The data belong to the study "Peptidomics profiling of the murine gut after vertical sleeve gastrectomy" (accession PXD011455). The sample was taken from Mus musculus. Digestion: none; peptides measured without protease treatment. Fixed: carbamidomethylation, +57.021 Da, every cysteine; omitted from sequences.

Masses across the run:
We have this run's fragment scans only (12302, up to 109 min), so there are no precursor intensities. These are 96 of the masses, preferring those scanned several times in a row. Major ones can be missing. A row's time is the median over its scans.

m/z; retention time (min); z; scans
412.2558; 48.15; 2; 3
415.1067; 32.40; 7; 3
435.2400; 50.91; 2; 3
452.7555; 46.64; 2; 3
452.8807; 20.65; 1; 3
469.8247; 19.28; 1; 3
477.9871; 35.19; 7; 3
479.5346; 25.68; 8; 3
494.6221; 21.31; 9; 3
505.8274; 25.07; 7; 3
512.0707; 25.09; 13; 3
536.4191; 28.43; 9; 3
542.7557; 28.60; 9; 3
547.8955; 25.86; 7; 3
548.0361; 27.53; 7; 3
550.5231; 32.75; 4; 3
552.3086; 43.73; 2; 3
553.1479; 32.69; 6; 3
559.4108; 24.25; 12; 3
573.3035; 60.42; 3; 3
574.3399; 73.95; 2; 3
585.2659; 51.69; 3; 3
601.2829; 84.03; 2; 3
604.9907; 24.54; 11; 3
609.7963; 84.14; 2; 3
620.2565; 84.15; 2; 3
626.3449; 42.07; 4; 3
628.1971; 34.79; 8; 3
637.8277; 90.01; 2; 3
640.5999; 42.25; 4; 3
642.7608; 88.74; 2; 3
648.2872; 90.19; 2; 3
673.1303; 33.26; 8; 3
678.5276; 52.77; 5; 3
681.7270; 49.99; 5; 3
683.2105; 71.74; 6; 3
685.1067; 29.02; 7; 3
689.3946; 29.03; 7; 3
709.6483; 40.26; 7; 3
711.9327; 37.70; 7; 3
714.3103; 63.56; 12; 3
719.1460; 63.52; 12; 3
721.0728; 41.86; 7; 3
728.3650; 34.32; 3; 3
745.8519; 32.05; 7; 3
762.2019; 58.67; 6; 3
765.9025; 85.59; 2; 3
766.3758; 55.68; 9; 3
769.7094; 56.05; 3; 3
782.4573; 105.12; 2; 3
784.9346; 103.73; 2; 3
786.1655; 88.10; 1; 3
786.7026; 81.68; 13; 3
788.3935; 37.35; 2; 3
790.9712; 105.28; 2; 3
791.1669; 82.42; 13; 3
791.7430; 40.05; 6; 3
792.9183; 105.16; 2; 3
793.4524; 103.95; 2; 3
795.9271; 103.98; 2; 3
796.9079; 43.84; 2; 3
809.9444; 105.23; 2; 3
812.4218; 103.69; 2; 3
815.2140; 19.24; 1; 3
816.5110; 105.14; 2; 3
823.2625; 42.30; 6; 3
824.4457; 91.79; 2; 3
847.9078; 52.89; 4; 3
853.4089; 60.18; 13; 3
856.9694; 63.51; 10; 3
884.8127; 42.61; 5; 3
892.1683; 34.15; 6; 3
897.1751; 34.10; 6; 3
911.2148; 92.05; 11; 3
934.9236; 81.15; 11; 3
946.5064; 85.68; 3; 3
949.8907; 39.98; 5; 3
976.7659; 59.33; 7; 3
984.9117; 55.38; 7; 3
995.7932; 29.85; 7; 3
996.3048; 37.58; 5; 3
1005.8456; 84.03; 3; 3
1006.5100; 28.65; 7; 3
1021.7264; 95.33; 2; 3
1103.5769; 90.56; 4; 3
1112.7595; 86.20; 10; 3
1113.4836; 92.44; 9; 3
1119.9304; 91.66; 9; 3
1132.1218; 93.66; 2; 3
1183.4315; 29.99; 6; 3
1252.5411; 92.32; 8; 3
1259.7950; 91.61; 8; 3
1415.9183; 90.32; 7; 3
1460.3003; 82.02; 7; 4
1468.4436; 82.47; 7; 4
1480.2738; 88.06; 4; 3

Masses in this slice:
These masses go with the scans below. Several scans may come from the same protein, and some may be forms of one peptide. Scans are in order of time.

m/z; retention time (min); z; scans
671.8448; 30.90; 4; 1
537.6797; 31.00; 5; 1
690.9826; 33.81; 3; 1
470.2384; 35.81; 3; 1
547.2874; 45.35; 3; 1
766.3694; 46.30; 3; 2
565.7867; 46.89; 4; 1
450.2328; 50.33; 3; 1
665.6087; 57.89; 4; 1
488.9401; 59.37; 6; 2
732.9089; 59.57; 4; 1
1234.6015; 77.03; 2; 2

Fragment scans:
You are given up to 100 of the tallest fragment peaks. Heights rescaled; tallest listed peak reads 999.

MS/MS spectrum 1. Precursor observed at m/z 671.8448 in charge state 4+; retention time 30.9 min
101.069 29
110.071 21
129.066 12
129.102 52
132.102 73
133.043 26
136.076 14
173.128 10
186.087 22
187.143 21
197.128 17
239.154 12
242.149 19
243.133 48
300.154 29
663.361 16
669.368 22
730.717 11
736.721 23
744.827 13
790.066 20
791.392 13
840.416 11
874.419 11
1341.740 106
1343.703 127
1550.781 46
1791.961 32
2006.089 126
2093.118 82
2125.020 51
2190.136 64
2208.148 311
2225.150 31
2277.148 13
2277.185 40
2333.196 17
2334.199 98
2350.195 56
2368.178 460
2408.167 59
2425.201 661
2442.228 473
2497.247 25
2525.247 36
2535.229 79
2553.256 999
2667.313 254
Peak assignments:
  101.069 imm. Q
  132.102 y1
  133.043 imm. C(cam)
  186.087 int. GQ
  242.149 y2-H2O
  243.133 y2-NH3
  300.154 y3-NH3
  669.368 b18+++
  736.721 b20+++
  790.066 b21+++
  1550.781 b14
  1791.961 b16
  2006.089 b18
  2093.118 b19
  2190.136 b20-H2O
  2208.148 b20
  2368.178 b21
  2408.167 b22-NH3
  2425.201 b22
  2525.247 a23
  2535.229 b23-H2O
  2553.256 b23
ID: AMERFGSRNGKTSKKITISDCGQL, 90%
From: Peptidyl-prolyl cis-trans isomerase A (Ppia, P17742)

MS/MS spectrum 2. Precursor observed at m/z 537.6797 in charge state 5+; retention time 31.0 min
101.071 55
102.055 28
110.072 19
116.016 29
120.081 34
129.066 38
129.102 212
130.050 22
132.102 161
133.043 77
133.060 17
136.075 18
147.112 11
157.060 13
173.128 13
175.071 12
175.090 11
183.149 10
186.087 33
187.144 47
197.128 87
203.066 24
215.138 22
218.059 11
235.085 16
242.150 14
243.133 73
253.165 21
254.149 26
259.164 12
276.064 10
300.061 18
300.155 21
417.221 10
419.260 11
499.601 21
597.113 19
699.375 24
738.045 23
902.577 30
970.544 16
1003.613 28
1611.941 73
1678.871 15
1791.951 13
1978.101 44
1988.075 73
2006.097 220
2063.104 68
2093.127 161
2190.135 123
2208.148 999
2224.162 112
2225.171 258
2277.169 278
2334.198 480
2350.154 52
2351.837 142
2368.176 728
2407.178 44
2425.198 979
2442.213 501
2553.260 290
The same neutral mass as scan 1, in a different charge state and at about the same time. The peaks in common include that scan's b16, b18, b19, b20, b21, b22, b23 and y1.
Peak assignments:
  101.071 imm. Q
  102.055 imm. E
  120.081 imm. F
  132.102 y1
  133.043 imm. C(cam)
  175.071 int. SD-CO
  175.090 a2
  186.087 int. GQ
  187.144 int. IT-CO
  197.128 int. IT-H2O
  203.066 int. SD
  215.138 int. IT
  218.059 int. CG
  242.150 y2-H2O
  243.133 y2-NH3
  276.064 int. DC
  300.155 y3-NH3
  1678.871 b15
  1791.951 b16
  1978.101 a18
  1988.075 b18-H2O
  2006.097 b18
  2093.127 b19
  2190.135 b20-H2O
  2208.148 b20
  2350.154 b21-H2O
  2368.176 b21
  2407.178 b22-H2O
  2425.198 b22
  2553.260 b23
ID: AMERFGSRNGKTSKKITISDCGQL, 90%
From: Peptidyl-prolyl cis-trans isomerase A (Ppia, P17742)

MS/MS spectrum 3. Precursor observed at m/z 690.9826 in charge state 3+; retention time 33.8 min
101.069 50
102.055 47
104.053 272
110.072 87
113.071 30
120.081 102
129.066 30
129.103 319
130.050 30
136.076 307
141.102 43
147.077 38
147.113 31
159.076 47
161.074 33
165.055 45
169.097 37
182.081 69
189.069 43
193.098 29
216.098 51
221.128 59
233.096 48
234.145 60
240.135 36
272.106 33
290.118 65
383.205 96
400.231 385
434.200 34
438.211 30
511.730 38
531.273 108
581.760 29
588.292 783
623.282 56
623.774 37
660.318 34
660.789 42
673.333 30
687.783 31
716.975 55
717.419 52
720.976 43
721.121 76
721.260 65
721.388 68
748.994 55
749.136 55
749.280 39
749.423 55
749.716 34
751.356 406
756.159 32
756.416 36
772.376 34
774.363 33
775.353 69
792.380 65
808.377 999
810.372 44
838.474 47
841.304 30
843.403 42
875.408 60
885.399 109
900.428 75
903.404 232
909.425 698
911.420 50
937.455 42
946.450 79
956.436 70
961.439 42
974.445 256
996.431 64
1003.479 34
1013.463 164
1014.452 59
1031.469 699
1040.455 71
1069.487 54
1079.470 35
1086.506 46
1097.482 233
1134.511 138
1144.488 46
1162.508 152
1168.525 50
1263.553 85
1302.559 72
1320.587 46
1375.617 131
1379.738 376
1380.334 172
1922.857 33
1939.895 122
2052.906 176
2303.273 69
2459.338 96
Peak assignments:
  104.053 imm. M
  129.066 y1-H2O
  130.050 y1-NH3
  136.076 imm. Y
  147.077 y1
  159.076 int. GT
  161.074 a2
  189.069 b2
  216.098 int. TN
  233.096 int. MT
  272.106 b3-H2O
  290.118 b3
  383.205 y3-NH3
  400.231 y3
  511.730 y9-H2O++
  531.273 y4
  581.760 b12++
  588.292 y5
  623.282 b13-H2O++
  623.774 b13-NH3++
  660.789 b14++
  751.356 y6
  775.353 b8
  808.377 y7
  885.399 b9-H2O
  903.404 b9
  909.425 y8
  946.450 a10
  956.436 b10-H2O
  961.439 y19-H2O++
  974.445 b10
  1003.479 a11
  1013.463 b11-H2O
  1014.452 b11-NH3
  1031.469 b11
  1040.455 y9
  1079.470 y10-H2O
  1097.482 y10
  1134.511 a12
  1144.488 b12-H2O
  1162.508 b12
  1168.525 y11
  1263.553 b13
  1302.559 b14-H2O
  1320.587 b14
  1922.857 y19-NH3
  1939.895 y19
ID: MGTNRGASQAGMTGYGMPRQ, 99%
From: Transgelin-2 (Tagln2, Q9WVA4)

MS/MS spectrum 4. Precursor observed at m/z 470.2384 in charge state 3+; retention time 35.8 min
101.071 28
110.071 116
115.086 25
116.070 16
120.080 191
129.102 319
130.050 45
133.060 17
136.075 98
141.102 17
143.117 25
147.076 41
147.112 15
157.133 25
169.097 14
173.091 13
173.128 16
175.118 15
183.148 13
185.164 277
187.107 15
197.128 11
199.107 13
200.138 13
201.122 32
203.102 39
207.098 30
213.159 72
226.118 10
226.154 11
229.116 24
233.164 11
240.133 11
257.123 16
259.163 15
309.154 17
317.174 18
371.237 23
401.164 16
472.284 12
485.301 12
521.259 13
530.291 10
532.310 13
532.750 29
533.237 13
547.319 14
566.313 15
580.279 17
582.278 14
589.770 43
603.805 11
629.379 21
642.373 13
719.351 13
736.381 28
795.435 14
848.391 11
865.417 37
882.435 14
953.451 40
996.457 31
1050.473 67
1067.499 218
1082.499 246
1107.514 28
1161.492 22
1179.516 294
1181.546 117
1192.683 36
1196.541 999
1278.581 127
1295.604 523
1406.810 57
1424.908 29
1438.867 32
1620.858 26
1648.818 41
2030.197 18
Peak assignments:
  120.080 imm. F
  133.060 y1
  185.164 a2
  201.122 int. VE-CO
  213.159 b2
  229.116 int. VE
  580.279 y5
  589.770 y10-H2O++
  719.351 y6-NH3
  736.381 y6
  848.391 y7-NH3
  865.417 y7
  996.457 y8
  1050.473 y9-NH3
  1067.499 y9
  1179.516 y10-NH3
  1196.541 y10
  1278.581 y11-NH3
  1295.604 y11
ID: IVEAMERFGSRN, 99%
From: Peptidyl-prolyl cis-trans isomerase A (Ppia, P17742)

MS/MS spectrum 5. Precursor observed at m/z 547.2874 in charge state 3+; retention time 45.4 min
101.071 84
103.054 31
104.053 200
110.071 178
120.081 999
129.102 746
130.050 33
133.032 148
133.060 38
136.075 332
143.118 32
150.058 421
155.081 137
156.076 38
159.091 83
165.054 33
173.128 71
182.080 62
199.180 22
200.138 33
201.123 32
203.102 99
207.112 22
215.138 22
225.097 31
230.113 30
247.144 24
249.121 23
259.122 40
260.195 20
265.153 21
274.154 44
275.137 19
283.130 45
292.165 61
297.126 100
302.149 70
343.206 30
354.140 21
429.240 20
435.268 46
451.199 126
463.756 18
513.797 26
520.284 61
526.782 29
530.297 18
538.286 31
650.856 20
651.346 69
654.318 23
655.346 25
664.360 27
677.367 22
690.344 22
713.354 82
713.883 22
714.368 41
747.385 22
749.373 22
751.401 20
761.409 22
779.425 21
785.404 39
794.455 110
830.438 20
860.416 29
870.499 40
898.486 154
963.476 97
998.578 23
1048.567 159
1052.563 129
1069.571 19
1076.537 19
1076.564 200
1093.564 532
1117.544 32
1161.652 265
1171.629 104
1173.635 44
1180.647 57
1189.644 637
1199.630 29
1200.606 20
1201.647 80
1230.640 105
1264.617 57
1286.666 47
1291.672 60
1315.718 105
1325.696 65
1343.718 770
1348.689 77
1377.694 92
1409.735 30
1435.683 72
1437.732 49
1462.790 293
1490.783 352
Peak assignments:
  104.053 imm. M
  110.071 imm. H
  120.081 imm. F
  136.075 imm. Y
  150.058 y1
  155.081 int. PG
  274.154 b2-H2O
  275.137 b2-NH3
  292.165 b2
  297.126 y2
  302.149 int. PGF
  451.199 y4
  677.367 y6
  963.476 b8
  1048.567 a9
  1076.564 b9
  1161.652 a10
  1171.629 b10-H2O
  1189.644 b10
  1315.718 a12
  1325.696 b12-H2O
  1343.718 b12
  1348.689 y12
  1462.790 a13
  1490.783 b13
ID: YKGSSFHRIIPGFM, 98%
From: Peptidyl-prolyl cis-trans isomerase A (Ppia, P17742)

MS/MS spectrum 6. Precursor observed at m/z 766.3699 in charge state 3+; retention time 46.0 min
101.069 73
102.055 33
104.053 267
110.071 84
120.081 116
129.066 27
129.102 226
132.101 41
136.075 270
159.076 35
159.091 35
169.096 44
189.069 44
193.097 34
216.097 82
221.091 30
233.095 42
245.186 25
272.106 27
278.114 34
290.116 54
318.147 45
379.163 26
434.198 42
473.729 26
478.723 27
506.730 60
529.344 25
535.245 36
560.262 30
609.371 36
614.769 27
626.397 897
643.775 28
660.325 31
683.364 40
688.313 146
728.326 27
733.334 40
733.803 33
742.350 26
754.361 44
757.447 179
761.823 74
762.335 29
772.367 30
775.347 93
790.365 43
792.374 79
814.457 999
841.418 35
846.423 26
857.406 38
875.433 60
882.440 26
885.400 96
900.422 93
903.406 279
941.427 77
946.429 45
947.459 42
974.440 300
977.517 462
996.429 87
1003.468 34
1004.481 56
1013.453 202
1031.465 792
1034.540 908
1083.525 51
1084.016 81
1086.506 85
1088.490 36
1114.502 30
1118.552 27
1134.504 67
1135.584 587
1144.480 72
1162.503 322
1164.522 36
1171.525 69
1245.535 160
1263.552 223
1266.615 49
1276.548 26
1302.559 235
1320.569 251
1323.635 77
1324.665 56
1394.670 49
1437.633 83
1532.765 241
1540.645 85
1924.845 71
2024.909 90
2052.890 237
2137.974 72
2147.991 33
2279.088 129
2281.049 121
Against scan 3, the neutral mass is about 226.16 Da heavier. Shared peaks include that scan's b3, b8, b9, b10, b11, b12, b13 and b14. Shifted by that mass: scan 3's y3 to 626.397 (y5 here), y4 to 757.447 (y6 here), y5 to 814.457 (y7 here), y6 to 977.517 (y8 here), y7 to 1034.540 (y9 here).
Peak assignments:
  101.069 imm. Q
  104.053 imm. M
  129.066 int. GA
  132.101 y1
  136.075 imm. Y
  159.076 int. GT
  189.069 b2
  193.097 int. GY-CO
  216.097 int. TN
  221.091 int. GY
  233.095 int. MT
  245.186 y2
  272.106 b3-H2O
  278.114 int. GYG
  290.116 b3
  478.723 b10-H2O++
  529.344 y4
  560.262 b5
  609.371 y5-NH3
  626.397 y5
  660.325 a7
  688.313 b7
  733.803 b15-NH3++
  757.447 y6
  761.823 b16-H2O++
  775.347 b8
  814.457 y7
  885.400 b9-H2O
  903.406 b9
  947.459 y18++
  974.440 b10
  977.517 y8
  1003.468 a11
  1004.481 y19++
  1013.453 b11-H2O
  1031.465 b11
  1034.540 y9
  1083.525 y21++
  1118.552 y10-NH3
  1134.504 a12
  1135.584 y10
  1144.480 b12-H2O
  1162.503 b12
  1245.535 b13-H2O
  1263.552 b13
  1266.615 y11
  1302.559 b14-H2O
  1320.569 b14
  1323.635 y12
  1394.670 y13
  1540.645 b16
  1924.845 b19
  2024.909 a20
  2052.890 b20
  2147.991 b21-H2O
ID: MGTNRGASQAGMTGYGMPRQIL, 99%
From: Transgelin-2 (Tagln2, Q9WVA4)

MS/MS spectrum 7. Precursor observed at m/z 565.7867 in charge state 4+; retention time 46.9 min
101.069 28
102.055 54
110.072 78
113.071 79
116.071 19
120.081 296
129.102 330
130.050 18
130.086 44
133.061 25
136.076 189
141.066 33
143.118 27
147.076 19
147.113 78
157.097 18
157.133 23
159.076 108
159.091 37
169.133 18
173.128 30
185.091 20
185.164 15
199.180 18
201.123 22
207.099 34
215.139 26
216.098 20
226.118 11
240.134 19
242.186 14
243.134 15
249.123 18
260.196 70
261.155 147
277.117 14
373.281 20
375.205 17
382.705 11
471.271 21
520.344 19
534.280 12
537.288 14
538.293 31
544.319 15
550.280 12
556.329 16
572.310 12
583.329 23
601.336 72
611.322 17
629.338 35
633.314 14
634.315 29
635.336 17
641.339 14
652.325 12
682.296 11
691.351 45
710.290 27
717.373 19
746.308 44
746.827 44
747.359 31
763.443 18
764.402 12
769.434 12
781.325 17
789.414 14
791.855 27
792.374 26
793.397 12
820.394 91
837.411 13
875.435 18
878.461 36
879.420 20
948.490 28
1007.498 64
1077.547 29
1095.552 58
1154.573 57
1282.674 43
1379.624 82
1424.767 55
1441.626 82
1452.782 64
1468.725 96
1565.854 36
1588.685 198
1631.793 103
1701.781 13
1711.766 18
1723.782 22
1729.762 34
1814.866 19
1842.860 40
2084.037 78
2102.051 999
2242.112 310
Peak assignments:
  102.055 imm. E
  120.081 imm. F
  129.102 y1-H2O
  130.086 y1-NH3
  136.076 imm. Y
  141.066 b2-H2O
  147.113 y1
  159.076 b2
  173.128 int. SI-CO
  201.123 int. SI
  216.098 b3
  242.186 y2-H2O
  249.123 int. FE-CO
  260.196 y2
  277.117 int. FE
  373.281 y3
  375.205 int. NFI
  520.344 y4
  611.322 b7-H2O
  629.338 b7
  763.443 y6
  878.461 y7
  1007.498 y8
  1154.573 y9
  1282.674 y10
  1468.725 y12
  1631.793 y13
  1814.866 y15-NH3
  2084.037 y18-H2O
  2102.051 y18
ID: GTGGRSIYGEKFEDENFILK, 99%
From: Peptidyl-prolyl cis-trans isomerase A (Ppia, P17742)

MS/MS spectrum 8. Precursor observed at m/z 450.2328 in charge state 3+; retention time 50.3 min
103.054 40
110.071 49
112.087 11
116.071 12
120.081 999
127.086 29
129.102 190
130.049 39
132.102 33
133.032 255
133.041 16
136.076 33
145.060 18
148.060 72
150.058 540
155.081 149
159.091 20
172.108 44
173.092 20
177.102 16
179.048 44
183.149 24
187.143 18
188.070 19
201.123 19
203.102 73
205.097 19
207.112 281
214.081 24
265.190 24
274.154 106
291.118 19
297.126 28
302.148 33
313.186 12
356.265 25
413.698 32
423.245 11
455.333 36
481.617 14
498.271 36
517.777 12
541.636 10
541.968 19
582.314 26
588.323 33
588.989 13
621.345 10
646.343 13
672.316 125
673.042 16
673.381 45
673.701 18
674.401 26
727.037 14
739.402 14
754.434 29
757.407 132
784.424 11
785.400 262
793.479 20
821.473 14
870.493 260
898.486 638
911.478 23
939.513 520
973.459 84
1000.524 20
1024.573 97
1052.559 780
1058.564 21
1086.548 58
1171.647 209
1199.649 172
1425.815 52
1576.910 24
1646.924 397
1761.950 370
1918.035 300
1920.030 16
Against scan 5, this peptide measures about 291.16 Da lighter. Shared peaks include that scan's y1 and y2. Moved by the same mass: that scan's b8 to 672.316 (b6 here), b9 to 785.400 (b7 here), b10 to 898.486 (b8 here), b12 to 1052.559 (b10 here).
Peak assignments:
  110.071 imm. H
  112.087 imm. R-NH3
  120.081 imm. F
  127.086 int. PG-CO
  145.060 b2
  150.058 y1
  155.081 int. PG
  177.102 int. GF-CO
  205.097 int. GF
  214.081 b3-H2O
  297.126 y2
  302.148 int. PGF
  498.271 b9++
  517.777 b10-H2O++
  672.316 b6
  757.407 a7
  785.400 b7
  870.493 a8
  898.486 b8
  1052.559 b10
ID: GSSFHRIIPGFM, 99%
From: Peptidyl-prolyl cis-trans isomerase A (Ppia, P17742)

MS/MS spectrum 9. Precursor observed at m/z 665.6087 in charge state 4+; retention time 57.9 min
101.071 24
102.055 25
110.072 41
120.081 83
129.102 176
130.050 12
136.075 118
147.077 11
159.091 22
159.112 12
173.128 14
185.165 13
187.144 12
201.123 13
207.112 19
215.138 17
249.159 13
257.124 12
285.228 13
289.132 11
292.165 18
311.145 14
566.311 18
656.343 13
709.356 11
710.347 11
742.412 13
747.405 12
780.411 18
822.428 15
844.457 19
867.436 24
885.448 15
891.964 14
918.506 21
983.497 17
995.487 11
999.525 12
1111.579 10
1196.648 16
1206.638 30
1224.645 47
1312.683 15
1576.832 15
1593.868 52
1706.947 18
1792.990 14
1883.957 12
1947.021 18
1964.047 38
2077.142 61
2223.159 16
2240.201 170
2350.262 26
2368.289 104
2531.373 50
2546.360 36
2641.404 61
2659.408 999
Peak assignments:
  101.071 a2
  102.055 imm. E
  120.081 imm. F
  136.075 imm. Y
  159.091 imm. W
  566.311 y4
  747.405 y17+++
  780.411 y6
  844.457 y19+++
  867.436 y7
  918.506 y14++
  995.487 y8
  1111.579 y17-H2O++
  1576.832 y12-NH3
  1593.868 y12
  1706.947 y13
  1792.990 b14
  1947.021 y15-NH3
  1964.047 y15
  2077.142 y16
  2223.159 y17-NH3
  2240.201 y17
  2350.262 y18-H2O
  2368.289 y18
  2531.373 y19
  2659.408 precursor
ID: GAYKYIQELWRKKQSDVMRFL, 99%
From: Large ribosomal subunit protein eL15 (Rpl15, Q9CZM2)

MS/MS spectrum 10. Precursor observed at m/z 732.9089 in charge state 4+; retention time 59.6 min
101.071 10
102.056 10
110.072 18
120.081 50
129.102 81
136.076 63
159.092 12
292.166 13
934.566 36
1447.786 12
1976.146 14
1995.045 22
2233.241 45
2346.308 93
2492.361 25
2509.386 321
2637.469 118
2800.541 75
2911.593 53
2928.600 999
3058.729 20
Compared with scan 9, the neutral mass is about 269.20 Da heavier. Shifted by that mass: that scan's y13 to 1976.146 (y15 here), y15 to 2233.241 (y17 here), y16 to 2346.308 (y18 here), y17 to 2509.386 (y19 here), y18 to 2637.469 (y20 here).
Peak assignments:
  101.071 a2
  102.056 imm. E
  120.081 imm. F
  136.076 imm. Y
  159.092 imm. W
  292.166 int. YK
  934.566 y7
  1976.146 y15
  1995.045 b16
  2233.241 y17
  2346.308 y18
  2492.361 y19-NH3
  2509.386 y19
  2637.469 y20
  2800.541 y21
  2928.600 precursor
ID: GAYKYIQELWRKKQSDVMRFLLR, 90%
From: Large ribosomal subunit protein eL15 (Rpl15, Q9CZM2)

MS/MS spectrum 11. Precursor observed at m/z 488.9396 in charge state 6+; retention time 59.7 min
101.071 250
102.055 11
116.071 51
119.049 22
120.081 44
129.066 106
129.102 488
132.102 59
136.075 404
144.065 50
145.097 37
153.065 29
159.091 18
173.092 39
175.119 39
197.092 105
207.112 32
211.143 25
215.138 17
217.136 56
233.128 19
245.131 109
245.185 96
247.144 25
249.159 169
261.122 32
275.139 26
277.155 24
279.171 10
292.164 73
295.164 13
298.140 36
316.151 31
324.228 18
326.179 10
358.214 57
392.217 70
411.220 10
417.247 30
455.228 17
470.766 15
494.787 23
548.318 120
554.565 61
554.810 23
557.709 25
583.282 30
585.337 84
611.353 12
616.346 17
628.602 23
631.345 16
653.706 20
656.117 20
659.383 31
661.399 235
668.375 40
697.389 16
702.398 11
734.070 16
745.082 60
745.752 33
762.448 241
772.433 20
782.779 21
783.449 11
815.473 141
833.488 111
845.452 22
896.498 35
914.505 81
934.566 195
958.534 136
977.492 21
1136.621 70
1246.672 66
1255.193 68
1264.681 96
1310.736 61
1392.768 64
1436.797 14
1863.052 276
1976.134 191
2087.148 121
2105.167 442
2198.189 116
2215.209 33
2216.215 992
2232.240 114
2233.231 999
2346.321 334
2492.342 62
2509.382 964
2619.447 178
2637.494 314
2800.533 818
The same neutral mass as scan 10, at another charge and at about the same time. Recurring here: that scan's y7, y15, y17, y18, y19, y20 and y21.
Peak assignments:
  101.071 a2
  102.055 imm. E
  120.081 imm. F
  129.066 b2
  136.075 imm. Y
  159.091 imm. W
  175.119 y1
  249.159 int. YI-CO
  277.155 int. YI
  279.171 y6+++
  292.164 int. YK
  455.228 int. YKY
  583.282 b5
  659.383 y15+++
  702.398 y16+++
  745.082 y17+++
  782.779 y18+++
  934.566 y7
  1136.621 y9
  1246.672 y10-H2O
  1255.193 y19++
  1264.681 y10
  1310.736 y20-NH3++
  1392.768 y11
  1863.052 y14
  1976.134 y15
  2087.148 y16-H2O
  2105.167 y16
  2215.209 y17-H2O
  2216.215 y17-NH3
  2233.231 y17
  2346.321 y18
  2492.342 y19-NH3
  2509.382 y19
  2619.447 y20-H2O
  2637.494 y20
  2800.533 y21
ID: GAYKYIQELWRKKQSDVMRFLLR, 99%
From: Large ribosomal subunit protein eL15 (Rpl15, Q9CZM2)

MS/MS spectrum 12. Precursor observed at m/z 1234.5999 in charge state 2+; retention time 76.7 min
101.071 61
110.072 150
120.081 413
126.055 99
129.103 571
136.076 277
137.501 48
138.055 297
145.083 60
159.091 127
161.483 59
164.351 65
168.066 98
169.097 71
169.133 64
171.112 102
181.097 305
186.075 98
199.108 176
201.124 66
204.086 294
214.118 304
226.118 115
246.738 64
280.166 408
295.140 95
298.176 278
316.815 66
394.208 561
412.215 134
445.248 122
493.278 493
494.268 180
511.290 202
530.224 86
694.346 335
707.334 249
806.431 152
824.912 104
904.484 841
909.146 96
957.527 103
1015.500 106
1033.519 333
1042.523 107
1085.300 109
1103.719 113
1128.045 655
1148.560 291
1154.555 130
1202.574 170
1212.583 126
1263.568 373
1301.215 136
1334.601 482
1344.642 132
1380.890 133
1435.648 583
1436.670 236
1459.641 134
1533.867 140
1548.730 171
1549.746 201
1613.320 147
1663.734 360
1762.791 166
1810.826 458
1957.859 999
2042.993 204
Peak assignments:
  120.081 imm. F
  171.112 int. LG
  181.097 int. PT-H2O
  199.108 int. PT
  214.118 b2
  295.140 int. FF
  394.208 b4-H2O
  412.215 b4
  493.278 b5-H2O
  494.268 b5-NH3
  511.290 b5
  694.346 y6
  707.334 int. PTVFFD
  904.484 y8
  1015.500 b9-H2O
  1033.519 b9
  1128.045 y20++
  1148.560 y10
  1263.568 y11
  1334.601 y12
  1435.648 b13
  1548.730 y14
  1549.746 y14 M+1
  1663.734 y15
  1810.826 y16
ID: VNPTVFFDITADDEPLGRVSFE, 99%
From: Peptidyl-prolyl cis-trans isomerase A (Ppia, P17742)

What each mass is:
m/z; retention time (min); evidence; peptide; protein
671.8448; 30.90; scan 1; AMERFGSRNGKTSKKITISDCGQL; Ppia
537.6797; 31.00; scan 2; AMERFGSRNGKTSKKITISDCGQL; Ppia
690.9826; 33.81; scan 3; MGTNRGASQAGMTGYGMPRQ; Tagln2
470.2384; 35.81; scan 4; IVEAMERFGSRN; Ppia
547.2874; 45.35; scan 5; YKGSSFHRIIPGFM; Ppia
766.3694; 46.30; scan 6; MGTNRGASQAGMTGYGMPRQIL; Tagln2
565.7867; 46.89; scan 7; GTGGRSIYGEKFEDENFILK; Ppia
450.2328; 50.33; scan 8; GSSFHRIIPGFM; Ppia
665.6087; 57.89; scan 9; GAYKYIQELWRKKQSDVMRFL; Rpl15
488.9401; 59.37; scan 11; GAYKYIQELWRKKQSDVMRFLLR; Rpl15
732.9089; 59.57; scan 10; GAYKYIQELWRKKQSDVMRFLLR; Rpl15
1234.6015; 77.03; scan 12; VNPTVFFDITADDEPLGRVSFE; Ppia

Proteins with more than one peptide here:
- Scans 1, 2, 4, 5, 7, 8 and 12: 6 peptides of Peptidyl-prolyl cis-trans isomerase A (Ppia, P17742). These scans cover residues 2-23, 48-61, 72-91 and 138-164 of its 164 residues.
- Scans 3 and 6: 2 peptides of Transgelin-2 (Tagln2, Q9WVA4). These scans cover residues 178-199 of its 199 residues.
- Scans 9, 10 and 11: 2 peptides of Large ribosomal subunit protein eL15 (Rpl15, Q9CZM2). These scans cover residues 2-24 of its 204 residues.